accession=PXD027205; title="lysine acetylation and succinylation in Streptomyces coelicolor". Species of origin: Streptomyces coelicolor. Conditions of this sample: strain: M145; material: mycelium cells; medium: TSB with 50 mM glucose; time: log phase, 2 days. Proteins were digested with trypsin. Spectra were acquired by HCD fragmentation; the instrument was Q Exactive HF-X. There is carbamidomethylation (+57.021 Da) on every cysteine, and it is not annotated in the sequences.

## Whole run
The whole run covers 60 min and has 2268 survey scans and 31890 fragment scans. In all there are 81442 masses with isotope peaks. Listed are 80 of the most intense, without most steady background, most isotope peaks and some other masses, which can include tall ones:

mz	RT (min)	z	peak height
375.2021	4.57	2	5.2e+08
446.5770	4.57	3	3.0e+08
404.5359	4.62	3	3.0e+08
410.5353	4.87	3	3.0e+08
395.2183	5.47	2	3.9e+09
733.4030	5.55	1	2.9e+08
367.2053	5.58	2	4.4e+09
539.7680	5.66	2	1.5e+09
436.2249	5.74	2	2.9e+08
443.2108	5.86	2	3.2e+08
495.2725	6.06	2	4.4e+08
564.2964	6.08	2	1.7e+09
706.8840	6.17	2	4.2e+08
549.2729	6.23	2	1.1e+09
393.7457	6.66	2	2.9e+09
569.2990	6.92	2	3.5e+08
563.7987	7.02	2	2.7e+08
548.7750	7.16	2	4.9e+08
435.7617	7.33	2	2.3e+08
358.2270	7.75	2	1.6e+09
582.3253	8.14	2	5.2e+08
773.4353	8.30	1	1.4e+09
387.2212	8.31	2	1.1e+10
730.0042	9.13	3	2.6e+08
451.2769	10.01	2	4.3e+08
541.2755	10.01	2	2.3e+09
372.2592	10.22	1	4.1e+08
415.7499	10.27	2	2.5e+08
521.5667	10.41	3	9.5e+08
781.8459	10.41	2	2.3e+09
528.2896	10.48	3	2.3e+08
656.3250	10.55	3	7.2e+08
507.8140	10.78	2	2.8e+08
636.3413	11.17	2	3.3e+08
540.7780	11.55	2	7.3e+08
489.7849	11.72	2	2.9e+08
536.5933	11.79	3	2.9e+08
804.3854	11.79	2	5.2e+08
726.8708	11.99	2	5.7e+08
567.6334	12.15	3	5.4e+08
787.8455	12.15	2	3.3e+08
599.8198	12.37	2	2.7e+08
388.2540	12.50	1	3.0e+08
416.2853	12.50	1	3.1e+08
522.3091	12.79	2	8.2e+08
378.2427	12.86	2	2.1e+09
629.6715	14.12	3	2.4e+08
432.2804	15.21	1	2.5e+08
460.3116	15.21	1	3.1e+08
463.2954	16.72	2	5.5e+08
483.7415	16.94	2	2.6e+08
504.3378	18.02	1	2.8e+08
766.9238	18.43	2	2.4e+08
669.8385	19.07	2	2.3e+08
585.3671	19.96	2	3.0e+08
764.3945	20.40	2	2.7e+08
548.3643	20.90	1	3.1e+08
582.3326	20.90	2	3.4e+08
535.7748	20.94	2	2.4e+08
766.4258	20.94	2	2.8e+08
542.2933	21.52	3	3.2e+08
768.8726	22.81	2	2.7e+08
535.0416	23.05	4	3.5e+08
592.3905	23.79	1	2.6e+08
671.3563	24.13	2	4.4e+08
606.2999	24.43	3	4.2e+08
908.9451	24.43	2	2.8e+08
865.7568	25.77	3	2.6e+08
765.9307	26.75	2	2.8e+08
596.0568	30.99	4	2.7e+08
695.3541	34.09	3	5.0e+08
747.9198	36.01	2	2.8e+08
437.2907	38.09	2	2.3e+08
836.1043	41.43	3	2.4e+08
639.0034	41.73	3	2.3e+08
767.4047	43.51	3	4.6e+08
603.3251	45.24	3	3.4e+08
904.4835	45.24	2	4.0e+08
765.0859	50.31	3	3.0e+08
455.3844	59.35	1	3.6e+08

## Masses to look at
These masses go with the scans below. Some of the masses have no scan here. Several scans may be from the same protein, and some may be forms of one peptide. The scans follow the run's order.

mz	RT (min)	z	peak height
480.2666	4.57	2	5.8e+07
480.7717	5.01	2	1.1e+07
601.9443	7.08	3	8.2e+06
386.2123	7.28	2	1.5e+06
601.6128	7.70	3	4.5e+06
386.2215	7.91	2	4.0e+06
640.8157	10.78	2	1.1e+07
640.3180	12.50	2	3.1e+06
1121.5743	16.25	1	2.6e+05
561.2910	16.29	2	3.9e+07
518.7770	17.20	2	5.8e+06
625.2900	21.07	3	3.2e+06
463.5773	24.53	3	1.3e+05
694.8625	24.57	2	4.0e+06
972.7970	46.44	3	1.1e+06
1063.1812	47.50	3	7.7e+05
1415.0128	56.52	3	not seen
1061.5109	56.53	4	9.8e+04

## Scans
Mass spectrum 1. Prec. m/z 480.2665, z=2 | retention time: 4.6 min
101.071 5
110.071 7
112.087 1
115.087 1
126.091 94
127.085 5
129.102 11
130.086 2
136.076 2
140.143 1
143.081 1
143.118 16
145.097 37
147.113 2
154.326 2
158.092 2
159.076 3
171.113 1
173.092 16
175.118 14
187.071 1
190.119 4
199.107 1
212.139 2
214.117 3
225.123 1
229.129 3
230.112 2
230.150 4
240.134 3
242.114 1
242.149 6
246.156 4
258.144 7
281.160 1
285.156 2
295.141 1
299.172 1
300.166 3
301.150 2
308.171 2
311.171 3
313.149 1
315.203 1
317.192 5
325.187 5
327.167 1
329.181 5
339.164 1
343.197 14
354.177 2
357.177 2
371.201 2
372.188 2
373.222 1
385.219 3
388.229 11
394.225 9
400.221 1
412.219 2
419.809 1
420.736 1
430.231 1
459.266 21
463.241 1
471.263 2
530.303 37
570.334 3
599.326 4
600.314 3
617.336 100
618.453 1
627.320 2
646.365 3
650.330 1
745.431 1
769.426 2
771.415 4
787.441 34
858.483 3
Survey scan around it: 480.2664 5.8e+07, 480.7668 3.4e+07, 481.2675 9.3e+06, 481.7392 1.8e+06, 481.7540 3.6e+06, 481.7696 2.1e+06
ID: TAK(ac)SAAAAAR
Assignment confidence: firm, 99%
Other contenders: none
Protein: 5-methyltetrahydropteroyltriglutamate--homocysteine methyltransferase (metE, Q93J59)
Peak assignments: imm(R-NH3) 112.087, internal AA-CO 115.087, imm(K(ac)-NH3) 126.091, internal AA 143.081, imm(K(ac)) 143.118, a2 145.097, y1-NH3 158.092, internal SA 159.076, b2 173.092, y1 175.118, internal AAA 214.117, y2-NH3 229.129, internal SAA 230.112, internal K(ac)S-CO 230.150, internal K(ac)S-H2O 240.134, internal AK(ac) 242.149, y2 246.156, internal K(ac)S 258.144, internal AAAA 285.156, y3-NH3 300.166, internal SAAA 301.150, internal AK(ac)S-H2O 311.171, a3 315.203, y3 317.192, b3-H2O 325.187, internal AK(ac)S 329.181, b3 343.197, y4-NH3 371.201, y8-H2O^2 385.219, y4 388.229, y8^2 394.225, internal AK(ac)SA 400.221, b4-H2O 412.219, y9-H2O^2 420.736, b4 430.231, y5 459.266, p-H2O^2 471.263, y6 530.303, y7-H2O 599.326, y7-NH3 600.314, y7 617.336, y8-H2O 769.426, y8 787.441, y9 858.483

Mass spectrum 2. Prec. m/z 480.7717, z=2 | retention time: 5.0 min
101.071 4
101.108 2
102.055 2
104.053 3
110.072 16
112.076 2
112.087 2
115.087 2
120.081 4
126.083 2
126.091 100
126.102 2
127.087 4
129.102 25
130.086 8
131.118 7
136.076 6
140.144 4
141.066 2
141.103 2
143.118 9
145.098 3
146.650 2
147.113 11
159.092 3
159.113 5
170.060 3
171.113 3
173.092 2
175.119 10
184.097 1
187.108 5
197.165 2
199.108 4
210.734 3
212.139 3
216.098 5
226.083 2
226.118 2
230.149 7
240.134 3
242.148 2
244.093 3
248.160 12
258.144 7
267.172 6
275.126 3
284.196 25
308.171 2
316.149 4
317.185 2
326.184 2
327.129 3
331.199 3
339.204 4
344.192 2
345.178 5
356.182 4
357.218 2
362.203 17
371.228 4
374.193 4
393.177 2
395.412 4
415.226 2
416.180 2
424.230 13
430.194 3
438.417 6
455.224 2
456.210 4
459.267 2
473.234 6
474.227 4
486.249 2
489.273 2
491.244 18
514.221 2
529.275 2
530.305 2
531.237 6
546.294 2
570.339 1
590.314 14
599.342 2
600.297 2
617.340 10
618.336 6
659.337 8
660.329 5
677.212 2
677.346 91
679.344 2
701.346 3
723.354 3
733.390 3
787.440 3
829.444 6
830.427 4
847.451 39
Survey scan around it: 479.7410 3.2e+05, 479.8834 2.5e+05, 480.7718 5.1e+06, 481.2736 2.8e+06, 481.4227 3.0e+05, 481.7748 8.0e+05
ID: unidentified

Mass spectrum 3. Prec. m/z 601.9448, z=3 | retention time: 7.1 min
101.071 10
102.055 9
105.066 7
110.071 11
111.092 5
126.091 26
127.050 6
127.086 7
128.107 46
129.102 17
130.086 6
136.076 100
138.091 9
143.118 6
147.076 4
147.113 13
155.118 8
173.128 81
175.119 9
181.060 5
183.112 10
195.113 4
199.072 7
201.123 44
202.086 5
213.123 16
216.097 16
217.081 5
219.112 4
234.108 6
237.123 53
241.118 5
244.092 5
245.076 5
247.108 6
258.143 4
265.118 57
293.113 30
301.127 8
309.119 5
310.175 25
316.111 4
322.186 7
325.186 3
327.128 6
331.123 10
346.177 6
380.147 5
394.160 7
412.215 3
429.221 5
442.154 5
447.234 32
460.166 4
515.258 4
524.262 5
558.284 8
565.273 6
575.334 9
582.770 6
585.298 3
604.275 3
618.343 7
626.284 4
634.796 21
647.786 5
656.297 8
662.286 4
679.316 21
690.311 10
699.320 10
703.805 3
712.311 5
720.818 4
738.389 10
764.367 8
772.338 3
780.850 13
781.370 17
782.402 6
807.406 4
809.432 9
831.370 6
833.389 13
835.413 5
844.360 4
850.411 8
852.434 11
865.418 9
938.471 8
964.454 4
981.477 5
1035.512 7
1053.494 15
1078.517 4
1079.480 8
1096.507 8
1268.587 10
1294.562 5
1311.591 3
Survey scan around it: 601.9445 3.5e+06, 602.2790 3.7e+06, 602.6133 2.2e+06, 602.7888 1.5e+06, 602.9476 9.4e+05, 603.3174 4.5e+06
ID: unassigned

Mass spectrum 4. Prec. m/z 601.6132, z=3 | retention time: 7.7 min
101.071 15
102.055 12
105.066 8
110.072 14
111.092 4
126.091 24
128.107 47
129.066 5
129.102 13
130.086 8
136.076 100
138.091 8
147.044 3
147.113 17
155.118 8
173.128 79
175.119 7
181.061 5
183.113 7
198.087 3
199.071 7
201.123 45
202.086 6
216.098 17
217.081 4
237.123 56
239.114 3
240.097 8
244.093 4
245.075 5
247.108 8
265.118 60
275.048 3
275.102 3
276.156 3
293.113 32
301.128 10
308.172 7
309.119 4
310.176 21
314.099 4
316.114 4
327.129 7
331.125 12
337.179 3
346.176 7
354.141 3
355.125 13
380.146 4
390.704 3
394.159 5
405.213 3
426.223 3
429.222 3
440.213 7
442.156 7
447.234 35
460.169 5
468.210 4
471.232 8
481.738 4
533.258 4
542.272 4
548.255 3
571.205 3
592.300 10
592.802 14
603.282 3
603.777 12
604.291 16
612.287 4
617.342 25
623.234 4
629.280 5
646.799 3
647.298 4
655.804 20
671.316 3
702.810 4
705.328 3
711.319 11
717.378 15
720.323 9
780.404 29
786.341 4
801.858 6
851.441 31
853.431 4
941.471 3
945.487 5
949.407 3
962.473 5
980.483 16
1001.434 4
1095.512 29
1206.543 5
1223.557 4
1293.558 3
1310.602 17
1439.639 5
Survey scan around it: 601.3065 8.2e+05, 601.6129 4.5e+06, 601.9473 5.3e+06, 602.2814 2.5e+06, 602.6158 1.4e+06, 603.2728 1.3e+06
ID: VTYESQDEAYK(ac)HYK
Assignment confidence: firm, 99%
Other contenders: none
Protein: Cell division protein FtsX (SCO2968, Q9L1S7)
Peak assignments: imm(Q) 101.071, imm(E) 102.055, imm(H) 110.072, imm(K(ac)-NH3) 126.091, y1-H2O 129.102, y1-NH3 130.086, imm(Y) 136.076, y1 147.113, a2 173.128, b2-H2O 183.113, internal SQ-H2O 198.087, internal ES-H2O 199.071, b2 201.123, internal SQ 216.098, internal ES 217.081, internal TY-CO 237.123, internal QD 244.093, internal DE 245.075, internal TY-H2O 247.108, internal TY 265.118, internal YE-H2O 275.102, internal YE 293.113, internal HY 301.128, internal K(ac)H 308.172, y2 310.176, internal DEA 316.114, internal SQD 331.125, b3-H2O 346.176, internal YES 380.146, y5^2 390.704, internal TYE 394.159, internal AYK(ac) 405.213, y6^2 426.223, y3-H2O 429.222, y3 447.234, internal ESQD 460.169, internal YK(ac)H 471.232, y7-H2O^2 481.738, internal AYK(ac)H 542.272, y8^2 548.255, y9-H2O^2 603.282, y9-NH3^2 603.777, y9^2 612.287, y4 617.342, y10-H2O^2 646.799, y10-H2O^2 13C 647.298, y10^2 655.804, y11-H2O^2 711.319, y11^2 720.323, y5 780.404, y12^2 801.858, y6 851.441, y7-H2O 962.473, y7 980.483, y8 1095.512, y9-NH3 1206.543, y9 1223.557, y10 1310.602, y11 1439.639

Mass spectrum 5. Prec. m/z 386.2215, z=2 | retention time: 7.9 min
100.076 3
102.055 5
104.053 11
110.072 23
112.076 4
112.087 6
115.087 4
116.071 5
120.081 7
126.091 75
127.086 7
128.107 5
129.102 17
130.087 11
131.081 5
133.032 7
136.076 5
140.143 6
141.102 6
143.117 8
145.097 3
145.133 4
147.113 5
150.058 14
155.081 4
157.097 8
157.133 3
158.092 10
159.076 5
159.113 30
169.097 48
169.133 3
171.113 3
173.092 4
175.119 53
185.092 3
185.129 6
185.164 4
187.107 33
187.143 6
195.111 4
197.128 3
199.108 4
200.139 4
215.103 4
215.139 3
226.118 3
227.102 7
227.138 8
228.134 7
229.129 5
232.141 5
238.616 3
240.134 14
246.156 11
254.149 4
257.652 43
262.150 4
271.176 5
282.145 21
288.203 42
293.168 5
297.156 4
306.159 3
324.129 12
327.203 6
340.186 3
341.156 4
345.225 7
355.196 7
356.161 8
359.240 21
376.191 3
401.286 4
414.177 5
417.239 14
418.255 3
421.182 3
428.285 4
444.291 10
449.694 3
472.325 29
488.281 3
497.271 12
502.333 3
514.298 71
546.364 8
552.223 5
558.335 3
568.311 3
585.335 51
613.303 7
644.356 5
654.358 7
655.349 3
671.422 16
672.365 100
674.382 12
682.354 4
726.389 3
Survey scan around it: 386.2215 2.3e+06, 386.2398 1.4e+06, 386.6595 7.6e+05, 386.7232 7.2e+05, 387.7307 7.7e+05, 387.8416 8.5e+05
ID: VSAPELR
Assignment confidence: good, 95%
Other contenders: none
Protein: 5-methyltetrahydropteroyltriglutamate--homocysteine methyltransferase (metE, Q93J59)
Peak assignments: imm(E) 102.055, imm(R-NH3) 112.087, internal SA-CO 131.081, y1-NH3 158.092, internal SA 159.076, a2 159.113, b2-H2O 169.097, y1 175.119, b2 187.107, internal PE-CO 199.108, internal PE 227.102, b3-H2O 240.134, y4^2 257.652, y2-NH3 271.176, y2 288.203, y5^2 293.168, a4 327.203, internal PEL 340.186, b4 355.196, y3 417.239, y4-NH3 497.271, y4 514.298, y5-NH3 568.311, y5 585.335, y6-H2O 654.358, y6-NH3 655.349, y6 672.365

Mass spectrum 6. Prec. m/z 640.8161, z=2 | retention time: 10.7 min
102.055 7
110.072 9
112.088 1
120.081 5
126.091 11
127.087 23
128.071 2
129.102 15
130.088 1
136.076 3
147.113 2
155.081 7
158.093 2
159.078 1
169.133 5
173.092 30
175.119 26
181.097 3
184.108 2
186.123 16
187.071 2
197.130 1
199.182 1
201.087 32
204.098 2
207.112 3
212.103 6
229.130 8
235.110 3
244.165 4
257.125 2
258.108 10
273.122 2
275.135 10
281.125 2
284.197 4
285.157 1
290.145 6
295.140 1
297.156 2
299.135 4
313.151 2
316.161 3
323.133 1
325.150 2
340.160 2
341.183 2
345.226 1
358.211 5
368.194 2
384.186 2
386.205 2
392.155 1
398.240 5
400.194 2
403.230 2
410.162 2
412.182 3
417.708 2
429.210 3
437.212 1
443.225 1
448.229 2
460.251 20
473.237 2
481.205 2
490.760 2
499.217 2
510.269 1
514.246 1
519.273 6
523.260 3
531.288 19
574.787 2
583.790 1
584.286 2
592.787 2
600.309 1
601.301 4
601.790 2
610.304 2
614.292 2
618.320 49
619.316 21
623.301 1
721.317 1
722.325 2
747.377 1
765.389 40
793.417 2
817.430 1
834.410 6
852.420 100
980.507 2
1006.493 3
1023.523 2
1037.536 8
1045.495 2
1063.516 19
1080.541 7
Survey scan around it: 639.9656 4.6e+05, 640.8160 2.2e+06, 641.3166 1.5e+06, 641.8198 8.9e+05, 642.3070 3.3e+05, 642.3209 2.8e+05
ID: AEGK(carb)SFSAGLDR
Assignment confidence: good, 90%
Other contenders: none
Protein: Enoyl-CoA hydratase/isomerase (SCO1838, Q9RJ30)
Peak assignments: imm(E) 102.055, imm(R-NH3) 112.088, imm(F) 120.081, y1-NH3 158.093, internal SA 159.078, a2 173.092, y1 175.119, internal EG 187.071, b2 201.087, internal SF-CO 207.112, internal GK(carb) 229.130, internal SF 235.110, b3 258.108, y2-NH3 273.122, y2 290.145, internal GK(carb)S 316.161, y3-NH3 386.205, y3 403.230, b4-NH3 412.182, y8-H2O^2 417.708, b4 429.210, y4-NH3 443.225, y4 460.251, b5-NH3 499.217, y5 531.288, y6-H2O 600.309, y6 618.320, y7-H2O 747.377, y7 765.389, y8-H2O 834.410, y8 852.420, y9-NH3 1006.493, y9 1023.523, y10-NH3 1063.516, y10 1080.541

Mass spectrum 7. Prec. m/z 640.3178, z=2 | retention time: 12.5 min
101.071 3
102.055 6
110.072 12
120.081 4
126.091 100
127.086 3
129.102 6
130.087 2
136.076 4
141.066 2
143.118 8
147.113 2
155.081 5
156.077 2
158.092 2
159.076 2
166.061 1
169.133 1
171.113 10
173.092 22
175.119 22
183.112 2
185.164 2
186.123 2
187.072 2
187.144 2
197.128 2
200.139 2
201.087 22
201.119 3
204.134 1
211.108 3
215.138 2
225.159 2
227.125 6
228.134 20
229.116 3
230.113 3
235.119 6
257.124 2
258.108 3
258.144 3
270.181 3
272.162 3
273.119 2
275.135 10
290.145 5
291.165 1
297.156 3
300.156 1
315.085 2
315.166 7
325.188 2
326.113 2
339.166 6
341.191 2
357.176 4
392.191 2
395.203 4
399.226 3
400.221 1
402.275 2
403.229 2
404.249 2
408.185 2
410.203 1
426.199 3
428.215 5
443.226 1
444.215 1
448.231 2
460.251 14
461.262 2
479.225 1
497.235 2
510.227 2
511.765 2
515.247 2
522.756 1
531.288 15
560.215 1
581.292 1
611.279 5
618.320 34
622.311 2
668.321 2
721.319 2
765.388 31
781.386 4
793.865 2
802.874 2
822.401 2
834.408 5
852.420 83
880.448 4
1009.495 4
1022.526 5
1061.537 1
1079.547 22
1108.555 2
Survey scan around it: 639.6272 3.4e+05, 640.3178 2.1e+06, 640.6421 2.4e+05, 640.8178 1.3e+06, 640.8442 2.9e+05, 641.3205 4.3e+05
Compared with scan 6, this peptide measures about 1.00 Da lighter. The peaks in common include scan 6's y1, y2, y3, y4, y5, y6, y7 and y8. Moved by the same mass: scan 6's b4 to 428.215, y9 to 1022.526, y10 to 1079.547.
ID: AEGK(ac)SFSAGLDR
Assignment confidence: firm, 99%
Other contenders: none
Protein: Enoyl-CoA hydratase/isomerase (SCO1838, Q9RJ30)
Peak assignments: imm(E) 102.055, imm(F) 120.081, imm(K(ac)-NH3) 126.091, internal SA-H2O 141.066, imm(K(ac)) 143.118, y1-NH3 158.092, internal SA 159.076, internal GL 171.113, a2 173.092, y1 175.119, internal EG 187.072, internal GK(ac)-CO 200.139, b2 201.087, internal GK(ac) 228.134, internal LD 229.116, a3 230.113, b3 258.108, internal K(ac)S 258.144, y2-NH3 273.119, y2 290.145, internal GK(ac)S-H2O 297.156, internal GK(ac)S 315.166, internal EGK(ac)-H2O 339.166, internal EGK(ac) 357.176, a4 400.221, y3 403.229, b4-H2O 410.203, b4 428.215, y4-NH3 443.226, y4 460.251, b5-H2O 497.235, y9^2 511.765, b5 515.247, y5 531.288, y6 618.320, y7 765.388, y8-H2O 834.408, y8 852.420, y9 1022.526, y10-H2O 1061.537, y10 1079.547

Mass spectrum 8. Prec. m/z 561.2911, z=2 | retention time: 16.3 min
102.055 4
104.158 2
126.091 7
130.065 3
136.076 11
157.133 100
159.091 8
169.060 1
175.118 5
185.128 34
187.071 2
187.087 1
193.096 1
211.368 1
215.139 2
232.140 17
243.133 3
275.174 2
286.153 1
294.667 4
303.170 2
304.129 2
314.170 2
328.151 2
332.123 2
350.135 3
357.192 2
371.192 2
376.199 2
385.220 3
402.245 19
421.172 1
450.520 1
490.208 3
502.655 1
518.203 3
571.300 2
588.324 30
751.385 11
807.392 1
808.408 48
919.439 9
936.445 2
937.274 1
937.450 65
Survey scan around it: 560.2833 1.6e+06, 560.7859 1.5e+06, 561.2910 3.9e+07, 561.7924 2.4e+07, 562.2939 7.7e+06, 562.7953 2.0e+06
ID: AIEGYWK(ac)GR
Assignment confidence: firm, 99%
Other contenders: none
Protein: 5-methyltetrahydropteroyltriglutamate--homocysteine methyltransferase (metE, Q93J59)
Peak assignments: imm(E) 102.055, imm(K(ac)-NH3) 126.091, imm(Y) 136.076, a2 157.133, imm(W) 159.091, internal EG-H2O 169.060, y1 175.118, b2 185.128, internal EG 187.071, internal IE-CO 215.139, y2 232.140, internal IE 243.133, y4-NH3^2 286.153, y4^2 294.667, b3 314.170, internal EGY-H2O 332.123, internal EGY 350.135, internal WK(ac) 357.192, b4 371.192, y5^2 376.199, y3-NH3 385.220, y3 402.245, y4-NH3 571.300, y4 588.324, y5 751.385, y6 808.408, y7-H2O 919.439, y7 937.450

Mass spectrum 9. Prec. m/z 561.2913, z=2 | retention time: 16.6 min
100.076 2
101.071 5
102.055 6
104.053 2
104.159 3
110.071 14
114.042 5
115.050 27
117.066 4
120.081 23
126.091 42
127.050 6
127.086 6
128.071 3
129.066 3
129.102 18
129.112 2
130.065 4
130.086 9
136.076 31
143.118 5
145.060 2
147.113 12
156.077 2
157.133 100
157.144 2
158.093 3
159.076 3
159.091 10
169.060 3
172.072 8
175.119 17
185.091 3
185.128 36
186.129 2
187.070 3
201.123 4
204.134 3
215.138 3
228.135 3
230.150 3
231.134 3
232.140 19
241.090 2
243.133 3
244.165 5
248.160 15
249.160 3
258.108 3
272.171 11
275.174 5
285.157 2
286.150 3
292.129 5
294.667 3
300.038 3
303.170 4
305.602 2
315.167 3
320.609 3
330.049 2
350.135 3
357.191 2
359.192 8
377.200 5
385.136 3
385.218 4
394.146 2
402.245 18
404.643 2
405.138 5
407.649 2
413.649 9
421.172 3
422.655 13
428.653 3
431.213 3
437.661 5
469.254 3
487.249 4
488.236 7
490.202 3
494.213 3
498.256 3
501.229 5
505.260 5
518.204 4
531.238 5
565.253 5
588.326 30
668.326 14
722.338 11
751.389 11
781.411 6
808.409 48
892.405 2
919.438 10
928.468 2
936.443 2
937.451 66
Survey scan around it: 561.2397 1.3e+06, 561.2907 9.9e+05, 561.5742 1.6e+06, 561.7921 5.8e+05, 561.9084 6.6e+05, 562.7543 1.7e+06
Same precursor as scan 8 and at about the same time. The peaks in common include scan 8's y1, y2, y3, y4, y4^2, y5, y6 and y7.
ID: AIEGYWK(ac)GR
Assignment confidence: firm, 99%
Other contenders: none
Protein: 5-methyltetrahydropteroyltriglutamate--homocysteine methyltransferase (metE, Q93J59)
Peak assignments: imm(E) 102.055, imm(K(ac)-NH3) 126.091, imm(R) 129.112, imm(Y) 136.076, imm(K(ac)) 143.118, a2 157.133, y1-NH3 158.093, internal EG-CO 159.076, imm(W) 159.091, internal EG-H2O 169.060, y1 175.119, b2 185.128, b2 13C 186.129, internal EG 187.070, internal IE-CO 215.138, internal K(ac)G 228.135, y2 232.140, internal IE 243.133, y4-NH3^2 286.150, y4^2 294.667, internal EGY 350.135, internal WK(ac) 357.191, y3-NH3 385.218, y3 402.245, y4 588.326, y5 751.389, y6 808.409, y7-H2O 919.438, y7 937.451

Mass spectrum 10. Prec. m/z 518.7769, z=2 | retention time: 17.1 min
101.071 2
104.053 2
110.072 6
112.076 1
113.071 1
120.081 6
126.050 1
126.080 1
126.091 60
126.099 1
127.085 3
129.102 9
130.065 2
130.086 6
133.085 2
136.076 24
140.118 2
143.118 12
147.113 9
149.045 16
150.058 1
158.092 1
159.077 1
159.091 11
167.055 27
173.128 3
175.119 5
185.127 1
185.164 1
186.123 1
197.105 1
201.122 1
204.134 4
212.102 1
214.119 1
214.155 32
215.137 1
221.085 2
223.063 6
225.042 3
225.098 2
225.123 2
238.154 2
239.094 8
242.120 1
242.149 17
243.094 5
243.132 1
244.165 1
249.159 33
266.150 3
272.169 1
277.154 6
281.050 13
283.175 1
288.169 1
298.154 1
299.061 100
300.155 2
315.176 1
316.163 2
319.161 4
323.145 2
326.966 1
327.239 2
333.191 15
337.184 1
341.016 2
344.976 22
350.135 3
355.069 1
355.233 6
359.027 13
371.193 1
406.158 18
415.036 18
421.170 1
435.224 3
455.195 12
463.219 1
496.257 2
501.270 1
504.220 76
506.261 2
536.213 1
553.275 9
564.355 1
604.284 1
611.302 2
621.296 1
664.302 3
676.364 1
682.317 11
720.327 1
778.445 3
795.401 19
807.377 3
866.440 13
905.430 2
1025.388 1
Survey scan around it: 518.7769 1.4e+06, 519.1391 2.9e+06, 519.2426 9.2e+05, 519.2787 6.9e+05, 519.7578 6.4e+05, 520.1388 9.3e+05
ID: K(ac)AIEGYWK
Assignment confidence: firm, 99%
Other contenders: none
Protein: 5-methyltetrahydropteroyltriglutamate--homocysteine methyltransferase (metE, Q93J59)
Peak assignments: imm(K(ac)-NH3) 126.091, y1-H2O 129.102, y1-NH3 130.086, imm(Y) 136.076, a1 143.118, y1 147.113, imm(W) 159.091, a2 214.155, b2-NH3 225.123, b2 242.149, internal IEG 300.155, y2-NH3 316.163, a3 327.239, y2 333.191, internal EGY 350.135, b3 355.233, internal AIEG 371.193, internal IEGY 463.219, y3 496.257, internal EGYW 536.213, y4 553.275, y5-H2O 664.302, y5 682.317, y6 795.401, y7 866.440

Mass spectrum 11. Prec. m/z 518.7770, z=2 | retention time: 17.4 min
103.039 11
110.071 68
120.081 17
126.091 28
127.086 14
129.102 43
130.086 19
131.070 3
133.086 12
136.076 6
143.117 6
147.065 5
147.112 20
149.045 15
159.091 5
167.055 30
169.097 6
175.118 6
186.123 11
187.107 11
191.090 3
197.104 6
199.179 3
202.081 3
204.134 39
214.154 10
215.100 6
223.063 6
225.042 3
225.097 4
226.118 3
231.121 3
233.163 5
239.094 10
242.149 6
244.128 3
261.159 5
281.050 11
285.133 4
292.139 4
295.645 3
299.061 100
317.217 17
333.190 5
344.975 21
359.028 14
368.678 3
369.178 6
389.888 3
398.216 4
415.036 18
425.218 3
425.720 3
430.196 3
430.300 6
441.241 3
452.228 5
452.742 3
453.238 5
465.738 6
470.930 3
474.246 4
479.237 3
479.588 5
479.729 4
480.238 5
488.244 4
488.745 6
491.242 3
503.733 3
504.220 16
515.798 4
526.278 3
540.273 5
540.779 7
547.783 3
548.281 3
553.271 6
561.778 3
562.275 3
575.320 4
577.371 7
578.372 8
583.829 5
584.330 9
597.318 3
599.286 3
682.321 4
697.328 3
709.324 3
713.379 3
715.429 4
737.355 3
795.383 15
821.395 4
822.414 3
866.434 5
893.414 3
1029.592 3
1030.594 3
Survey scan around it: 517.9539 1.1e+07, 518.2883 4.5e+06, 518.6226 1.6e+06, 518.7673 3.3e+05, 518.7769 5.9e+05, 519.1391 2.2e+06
Same precursor as scan 10 and at about the same time. The peaks in common include that scan's b2, y1, y2, y4, y5 and y7.
ID: K(ac)AIEGYWK
Assignment confidence: good, 90%
Other contenders: none
Protein: 5-methyltetrahydropteroyltriglutamate--homocysteine methyltransferase (metE, Q93J59)
Peak assignments: imm(K(ac)-NH3) 126.091, y1-H2O 129.102, y1-NH3 130.086, imm(Y) 136.076, a1 143.117, y1 147.112, imm(W) 159.091, a2 214.154, b2 242.149, y2 333.190, y4 553.271, y5 682.321, y7 866.434

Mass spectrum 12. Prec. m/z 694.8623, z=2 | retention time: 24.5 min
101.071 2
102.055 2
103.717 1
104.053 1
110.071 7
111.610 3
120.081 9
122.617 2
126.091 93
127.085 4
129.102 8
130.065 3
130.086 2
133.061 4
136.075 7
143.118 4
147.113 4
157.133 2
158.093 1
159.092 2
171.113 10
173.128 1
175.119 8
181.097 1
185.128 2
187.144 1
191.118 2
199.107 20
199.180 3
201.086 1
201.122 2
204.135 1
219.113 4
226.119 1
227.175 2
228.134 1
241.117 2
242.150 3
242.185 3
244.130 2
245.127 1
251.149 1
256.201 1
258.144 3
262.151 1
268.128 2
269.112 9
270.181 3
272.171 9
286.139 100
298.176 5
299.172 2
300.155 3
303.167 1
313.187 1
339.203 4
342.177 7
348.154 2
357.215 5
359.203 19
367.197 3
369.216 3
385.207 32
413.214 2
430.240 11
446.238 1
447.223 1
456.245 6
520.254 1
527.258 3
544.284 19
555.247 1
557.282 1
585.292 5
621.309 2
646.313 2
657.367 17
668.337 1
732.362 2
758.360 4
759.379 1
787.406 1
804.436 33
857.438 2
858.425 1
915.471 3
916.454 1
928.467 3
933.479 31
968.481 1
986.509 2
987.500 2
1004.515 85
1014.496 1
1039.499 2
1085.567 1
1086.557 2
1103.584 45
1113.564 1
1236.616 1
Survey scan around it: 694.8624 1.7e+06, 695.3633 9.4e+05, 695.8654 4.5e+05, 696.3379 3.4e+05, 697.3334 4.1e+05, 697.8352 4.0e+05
ID: DK(ac)VAEFINAPSR
Assignment confidence: firm, 99%
Other contenders: none
Protein: Probable cysteine desulfurase (csd, Q9XAD5)
Peak assignments: imm(E) 102.055, imm(F) 120.081, imm(K(ac)-NH3) 126.091, imm(K(ac)) 143.118, y1-NH3 158.093, internal VA 171.113, y1 175.119, internal AE 201.086, internal IN 228.134, internal K(ac)V-CO 242.185, y2-NH3 245.127, a2 258.144, y2 262.151, b2-H2O 268.128, b2-NH3 269.112, internal K(ac)V 270.181, b2 286.139, internal INA 299.172, internal VAE 300.155, y3-NH3 342.177, internal AEF 348.154, a3 357.215, y3 359.203, b3-H2O 367.197, b3 385.207, y4-NH3 413.214, y4 430.240, internal FINA 446.238, internal VAEF 447.223, b4 456.245, y5-NH3 527.258, y5 544.284, b5 585.292, y6 657.367, b6 732.362, y7-NH3 787.406, y7 804.436, y8-H2O 915.471, y8-NH3 916.454, y8 933.479, y9-H2O 986.509, y9 1004.515, y10-H2O 1085.567, y10-NH3 1086.557, y10 1103.584

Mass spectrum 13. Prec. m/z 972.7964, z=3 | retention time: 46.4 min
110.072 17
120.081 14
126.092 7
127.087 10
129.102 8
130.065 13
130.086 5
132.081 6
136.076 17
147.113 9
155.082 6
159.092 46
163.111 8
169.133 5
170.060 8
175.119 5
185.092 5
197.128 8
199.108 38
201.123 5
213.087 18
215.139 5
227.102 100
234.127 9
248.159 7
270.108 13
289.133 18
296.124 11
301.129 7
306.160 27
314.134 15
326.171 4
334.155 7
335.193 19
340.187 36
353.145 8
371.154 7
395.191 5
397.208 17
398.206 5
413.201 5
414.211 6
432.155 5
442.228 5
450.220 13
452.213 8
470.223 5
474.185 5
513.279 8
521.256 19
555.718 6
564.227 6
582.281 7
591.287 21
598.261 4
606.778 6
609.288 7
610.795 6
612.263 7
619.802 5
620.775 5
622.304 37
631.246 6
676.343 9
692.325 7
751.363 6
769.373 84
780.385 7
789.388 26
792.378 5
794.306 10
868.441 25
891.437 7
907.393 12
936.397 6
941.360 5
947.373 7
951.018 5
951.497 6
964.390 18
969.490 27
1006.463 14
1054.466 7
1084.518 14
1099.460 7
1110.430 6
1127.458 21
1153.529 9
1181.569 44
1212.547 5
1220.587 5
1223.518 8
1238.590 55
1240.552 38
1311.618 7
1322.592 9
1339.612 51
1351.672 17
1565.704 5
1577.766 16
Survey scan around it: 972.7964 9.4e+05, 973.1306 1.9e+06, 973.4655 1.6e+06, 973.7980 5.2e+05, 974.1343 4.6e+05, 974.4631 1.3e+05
ID: WFDTNYHYLVPELGPDTVFTADSTK
Assignment confidence: firm, 99%
Other contenders: none
Protein: 5-methyltetrahydropteroyltriglutamate--homocysteine methyltransferase (metE, Q93J59)
Peak assignments: imm(H) 110.072, imm(F) 120.081, internal GP-CO 127.087, y1-H2O 129.102, y1-NH3 130.086, imm(Y) 136.076, y1 147.113, internal GP 155.082, imm(W) 159.092, internal VP-CO 169.133, internal PD-CO 185.092, internal VP 197.128, internal PE-CO 199.108, internal TV 201.123, internal PD 213.087, internal PE 227.102, y2 248.159, internal GPD 270.108, internal PDT-H2O 296.124, internal YH 301.129, a2 306.160, internal PDT 314.134, internal VPE 326.171, b2 334.155, y3 335.193, internal PEL 340.187, internal GPDT 371.154, internal PELG 397.208, internal PDTV 413.201, internal HYL 414.211, y4 450.220, b7-NH3^2 474.185, internal HYLV 513.279, y5 521.256, b8-NH3^2 555.718, b8^2 564.227, y11-H2O^2 582.281, y11^2 591.287, internal PELGPD 609.288, y12-H2O^2 610.795, b9-NH3^2 612.263, y12^2 619.802, b9^2 620.775, y6 622.304, y13^2 676.343, y7-H2O 751.363, y7 769.373, y15-H2O^2 780.385, y15^2 789.388, y8 868.441, a7 936.397, b7-NH3 947.373, b7 964.390, y9 969.490, y10 1084.518, a8 1099.460, b8-NH3 1110.430, b8 1127.458, y11 1181.569, a9 1212.547, y12-H2O 1220.587, b9-NH3 1223.518, y12 1238.590, b9 1240.552, a10 1311.618, b10-NH3 1322.592, b10 1339.612, y13 1351.672, b12 1565.704, y15 1577.766

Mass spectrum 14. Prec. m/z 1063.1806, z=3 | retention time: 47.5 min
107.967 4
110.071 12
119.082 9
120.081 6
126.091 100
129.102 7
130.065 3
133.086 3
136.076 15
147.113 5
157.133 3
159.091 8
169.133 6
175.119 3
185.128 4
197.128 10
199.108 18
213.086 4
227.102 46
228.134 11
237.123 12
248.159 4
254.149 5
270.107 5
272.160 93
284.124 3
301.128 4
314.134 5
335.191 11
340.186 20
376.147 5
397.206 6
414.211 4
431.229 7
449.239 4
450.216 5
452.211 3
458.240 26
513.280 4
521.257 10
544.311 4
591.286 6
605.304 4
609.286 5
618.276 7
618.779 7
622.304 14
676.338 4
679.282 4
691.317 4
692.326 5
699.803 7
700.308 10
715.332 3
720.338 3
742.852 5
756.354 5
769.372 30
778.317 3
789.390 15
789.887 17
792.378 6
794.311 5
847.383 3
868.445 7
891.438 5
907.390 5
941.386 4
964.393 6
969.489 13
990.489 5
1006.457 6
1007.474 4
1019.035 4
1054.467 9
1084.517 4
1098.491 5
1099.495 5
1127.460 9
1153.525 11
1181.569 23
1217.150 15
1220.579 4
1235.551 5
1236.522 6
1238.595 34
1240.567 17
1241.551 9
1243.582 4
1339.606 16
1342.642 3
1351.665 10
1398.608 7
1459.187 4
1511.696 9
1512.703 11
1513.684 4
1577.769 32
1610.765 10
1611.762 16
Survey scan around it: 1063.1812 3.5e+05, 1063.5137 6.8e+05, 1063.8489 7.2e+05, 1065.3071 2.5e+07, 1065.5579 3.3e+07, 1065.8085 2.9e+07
Relative to scan 13, the neutral mass is about 271.15 Da heavier. The peaks in common include that scan's y10, y11, y11^2, y12, y13, y13^2, y15 and y15^2. Moved by the same mass, divided by the ion's charge: scan 13's b2 to 605.304 (b4 here), b7 to 1235.551 (b9 here), b8 to 1398.608 (b10 here), b8^2 to 699.803 (b10^2 here), b9 to 1511.696 (b11 here).
ID: TK(ac)WFDTNYHYLVPELGPDTVFTADSTK
Assignment confidence: firm, 99%
Other contenders: none
Protein: 5-methyltetrahydropteroyltriglutamate--homocysteine methyltransferase (metE, Q93J59)
Peak assignments: imm(H) 110.071, imm(F) 120.081, imm(K(ac)-NH3) 126.091, y1-H2O 129.102, imm(Y) 136.076, y1 147.113, imm(W) 159.091, internal VP-CO 169.133, internal VP 197.128, internal PE-CO 199.108, internal PD 213.086, internal PE 227.102, y2 248.159, b2-H2O 254.149, internal GPD 270.107, b2 272.160, internal YH 301.128, internal PDT 314.134, y3 335.191, internal PEL 340.186, internal PELG 397.206, internal HYL 414.211, internal TVFT 449.239, y4 450.216, b3 458.240, internal HYLV 513.280, y5 521.257, y11^2 591.286, b4 605.304, internal PELGPD 609.286, b9^2 618.276, b9^2 13C 618.779, y6 622.304, y13^2 676.338, b10^2 699.803, b10^2 13C 700.308, b5 720.338, b11^2 756.354, y7 769.372, y15^2 789.390, y15^2 13C 789.887, y8 868.445, y9 969.489, y10 1084.517, b8 1098.491, b8 13C 1099.495, y11 1181.569, y12-H2O 1220.579, b9 1235.551, y12 1238.595, y13 1351.665, b10 1398.608, b11 1511.696, b26-NH3^2 1512.703, y15 1577.769, b12 1610.765, b12 13C 1611.762

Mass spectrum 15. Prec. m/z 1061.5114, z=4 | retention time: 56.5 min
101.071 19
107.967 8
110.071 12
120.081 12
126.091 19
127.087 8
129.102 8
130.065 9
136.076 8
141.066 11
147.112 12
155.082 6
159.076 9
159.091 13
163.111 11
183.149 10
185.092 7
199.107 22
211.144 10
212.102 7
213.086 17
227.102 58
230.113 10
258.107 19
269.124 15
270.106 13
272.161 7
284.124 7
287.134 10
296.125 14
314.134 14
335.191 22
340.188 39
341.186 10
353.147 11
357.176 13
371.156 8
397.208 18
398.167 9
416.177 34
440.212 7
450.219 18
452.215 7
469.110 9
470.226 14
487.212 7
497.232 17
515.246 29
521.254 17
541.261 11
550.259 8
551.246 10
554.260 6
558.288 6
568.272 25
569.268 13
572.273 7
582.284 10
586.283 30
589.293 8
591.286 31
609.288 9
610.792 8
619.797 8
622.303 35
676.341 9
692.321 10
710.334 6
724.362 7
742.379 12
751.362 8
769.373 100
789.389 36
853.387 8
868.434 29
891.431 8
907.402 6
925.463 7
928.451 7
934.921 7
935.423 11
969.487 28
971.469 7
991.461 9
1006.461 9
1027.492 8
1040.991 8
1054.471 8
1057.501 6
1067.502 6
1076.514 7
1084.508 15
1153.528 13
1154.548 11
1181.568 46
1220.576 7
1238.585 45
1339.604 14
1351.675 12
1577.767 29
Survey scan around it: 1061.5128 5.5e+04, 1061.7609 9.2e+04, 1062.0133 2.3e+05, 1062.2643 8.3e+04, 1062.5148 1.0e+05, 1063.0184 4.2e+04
Relative to scan 14, this peptide measures about 1055.50 Da heavier. Recurring here: that scan's y10, y11, y11^2, y12, y13, y13^2, y15 and y15^2.
ID: GTQEVAPLEMTK(ac)WFDTNYHYLVPELGPDTVFTADSTK
Assignment confidence: firm, 99%
Other contenders: none
Protein: 5-methyltetrahydropteroyltriglutamate--homocysteine methyltransferase (metE, Q93J59)
Peak assignments: imm(Q) 101.071, imm(H) 110.071, imm(F) 120.081, imm(K(ac)-NH3) 126.091, internal GP-CO 127.087, y1-H2O 129.102, imm(Y) 136.076, b2-H2O 141.066, y1 147.112, internal GP 155.082, b2 159.076, internal PL-CO 183.149, internal PD-CO 185.092, internal PE-CO 199.107, internal PL 211.144, internal TQ-H2O 212.102, internal PD 213.086, internal PE 227.102, internal TQ 230.113, internal QE 258.107, b3-H2O 269.124, b3-NH3 270.106, internal TK(ac) 272.161, b3 287.134, internal PDT-H2O 296.125, internal PDT 314.134, y3 335.191, internal PLE 340.188, internal QEV 357.176, internal GPDT 371.156, internal EVAP 397.208, b4-H2O 398.167, b4 416.177, y4 450.219, b5-H2O 497.232, b5 515.246, y5 521.254, a6 558.288, b6-H2O 568.272, internal PLEMT 572.273, y11-H2O^2 582.284, b6 586.283, y11^2 591.286, internal PELGPD 609.288, y12-H2O^2 610.792, y12^2 619.797, y6 622.303, y13^2 676.341, internal PLEMTK(ac) 742.379, y7-H2O 751.362, y7 769.373, y15^2 789.389, y8 868.434, b9 925.463, y9 969.487, y10 1084.508, y11 1181.568, y12-H2O 1220.576, y12 1238.585, y13 1351.675, y15 1577.767

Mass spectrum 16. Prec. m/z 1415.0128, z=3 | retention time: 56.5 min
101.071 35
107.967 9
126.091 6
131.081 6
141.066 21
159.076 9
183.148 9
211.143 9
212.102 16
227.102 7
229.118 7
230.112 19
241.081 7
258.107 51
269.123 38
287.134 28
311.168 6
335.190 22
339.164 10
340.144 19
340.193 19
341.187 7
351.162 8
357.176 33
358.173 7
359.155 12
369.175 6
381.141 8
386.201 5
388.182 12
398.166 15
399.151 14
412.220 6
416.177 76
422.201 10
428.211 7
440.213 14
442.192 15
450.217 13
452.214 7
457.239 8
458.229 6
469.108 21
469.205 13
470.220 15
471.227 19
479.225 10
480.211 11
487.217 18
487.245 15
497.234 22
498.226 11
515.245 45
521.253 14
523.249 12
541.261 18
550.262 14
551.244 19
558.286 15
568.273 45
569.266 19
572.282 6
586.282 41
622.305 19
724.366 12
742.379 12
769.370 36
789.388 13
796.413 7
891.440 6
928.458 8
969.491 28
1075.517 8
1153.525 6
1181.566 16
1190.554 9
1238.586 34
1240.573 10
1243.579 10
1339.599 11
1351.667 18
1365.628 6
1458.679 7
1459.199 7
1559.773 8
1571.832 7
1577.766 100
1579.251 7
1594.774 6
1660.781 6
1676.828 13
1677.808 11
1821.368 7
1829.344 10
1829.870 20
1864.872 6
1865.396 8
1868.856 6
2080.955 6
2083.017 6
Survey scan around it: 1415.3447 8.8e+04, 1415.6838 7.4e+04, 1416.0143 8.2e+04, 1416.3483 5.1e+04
Same neutral mass as scan 15, in a different charge state and at about the same time. The peaks in common include that scan's y6, y7, y9, y11, y12, y13, y15 and y15^2.
ID: GTQEVAPLEMTK(ac)WFDTNYHYLVPELGPDTVFTADSTK
Assignment confidence: firm, 99%
Other contenders: none
Protein: 5-methyltetrahydropteroyltriglutamate--homocysteine methyltransferase (metE, Q93J59)
Peak assignments: imm(Q) 101.071, imm(K(ac)-NH3) 126.091, a2 131.081, b2-H2O 141.066, b2 159.076, internal PL-CO 183.148, internal PL 211.143, internal TQ-H2O 212.102, internal PE 227.102, internal EV 229.118, internal TQ 230.112, internal QE 258.107, b3-H2O 269.123, b3 287.134, y3 335.190, internal QEV-H2O 339.164, internal QEV 357.176, internal TQE 359.155, a4 388.182, b4-H2O 398.166, b4-NH3 399.151, b4 416.177, internal QEVA 428.211, y4 450.217, internal PLEM 471.227, b5-H2O 497.234, b5-NH3 498.226, b5 515.245, y5 521.253, a6 558.286, b6-H2O 568.273, b6 586.282, y6 622.305, internal PLEMTK(ac) 742.379, y7 769.370, y15^2 789.388, b8 796.413, y9 969.491, y11 1181.566, y12 1238.586, y13 1351.667, y24^2 1365.628, y25^2 1458.679, y15-H2O 1559.773, y15 1577.766, b14 1660.781, y16 1676.828, y31^2 1829.344, y32^2 1864.872

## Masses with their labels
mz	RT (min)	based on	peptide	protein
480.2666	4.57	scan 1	TAK(ac)SAAAAAR	metE
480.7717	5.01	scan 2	unknown	-
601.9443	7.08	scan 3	unknown	-
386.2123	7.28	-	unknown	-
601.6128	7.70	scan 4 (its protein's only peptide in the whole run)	VTYESQDEAYK(ac)HYK	Cell division protein FtsX (Q9L1S7) (rests on one peptide)
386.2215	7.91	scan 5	VSAPELR	metE
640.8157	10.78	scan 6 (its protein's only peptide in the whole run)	AEGK(carb)SFSAGLDR	Enoyl-CoA hydratase/isomerase (Q9RJ30) (rests on one peptide)
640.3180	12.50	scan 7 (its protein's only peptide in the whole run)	AEGK(ac)SFSAGLDR	Enoyl-CoA hydratase/isomerase (Q9RJ30) (rests on one peptide)
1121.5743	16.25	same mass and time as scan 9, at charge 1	AIEGYWK(ac)GR	metE
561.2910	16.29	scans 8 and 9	AIEGYWK(ac)GR	metE
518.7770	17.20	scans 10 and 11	K(ac)AIEGYWK	metE
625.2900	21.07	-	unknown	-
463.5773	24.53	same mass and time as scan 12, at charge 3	DK(ac)VAEFINAPSR	csd
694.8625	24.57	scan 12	DK(ac)VAEFINAPSR	csd
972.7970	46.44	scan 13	WFDTNYHYLVPELGPDTVFTADSTK	metE
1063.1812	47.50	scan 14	TK(ac)WFDTNYHYLVPELGPDTVFTADSTK	metE
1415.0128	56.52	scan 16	GTQEVAPLEMTK(ac)WFDTNYHYLVPELGPDTVFTADSTK	metE
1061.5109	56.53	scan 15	GTQEVAPLEMTK(ac)WFDTNYHYLVPELGPDTVFTADSTK	metE

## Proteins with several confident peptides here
- Scans 1, 5, 8, 9, 10, 11, 13, 14, 15 and 16: 7 peptides of 5-methyltetrahydropteroyltriglutamate--homocysteine methyltransferase (metE, Q93J59). These scans cover residues 2-11, 28-44 and 109-145 of its 772 residues.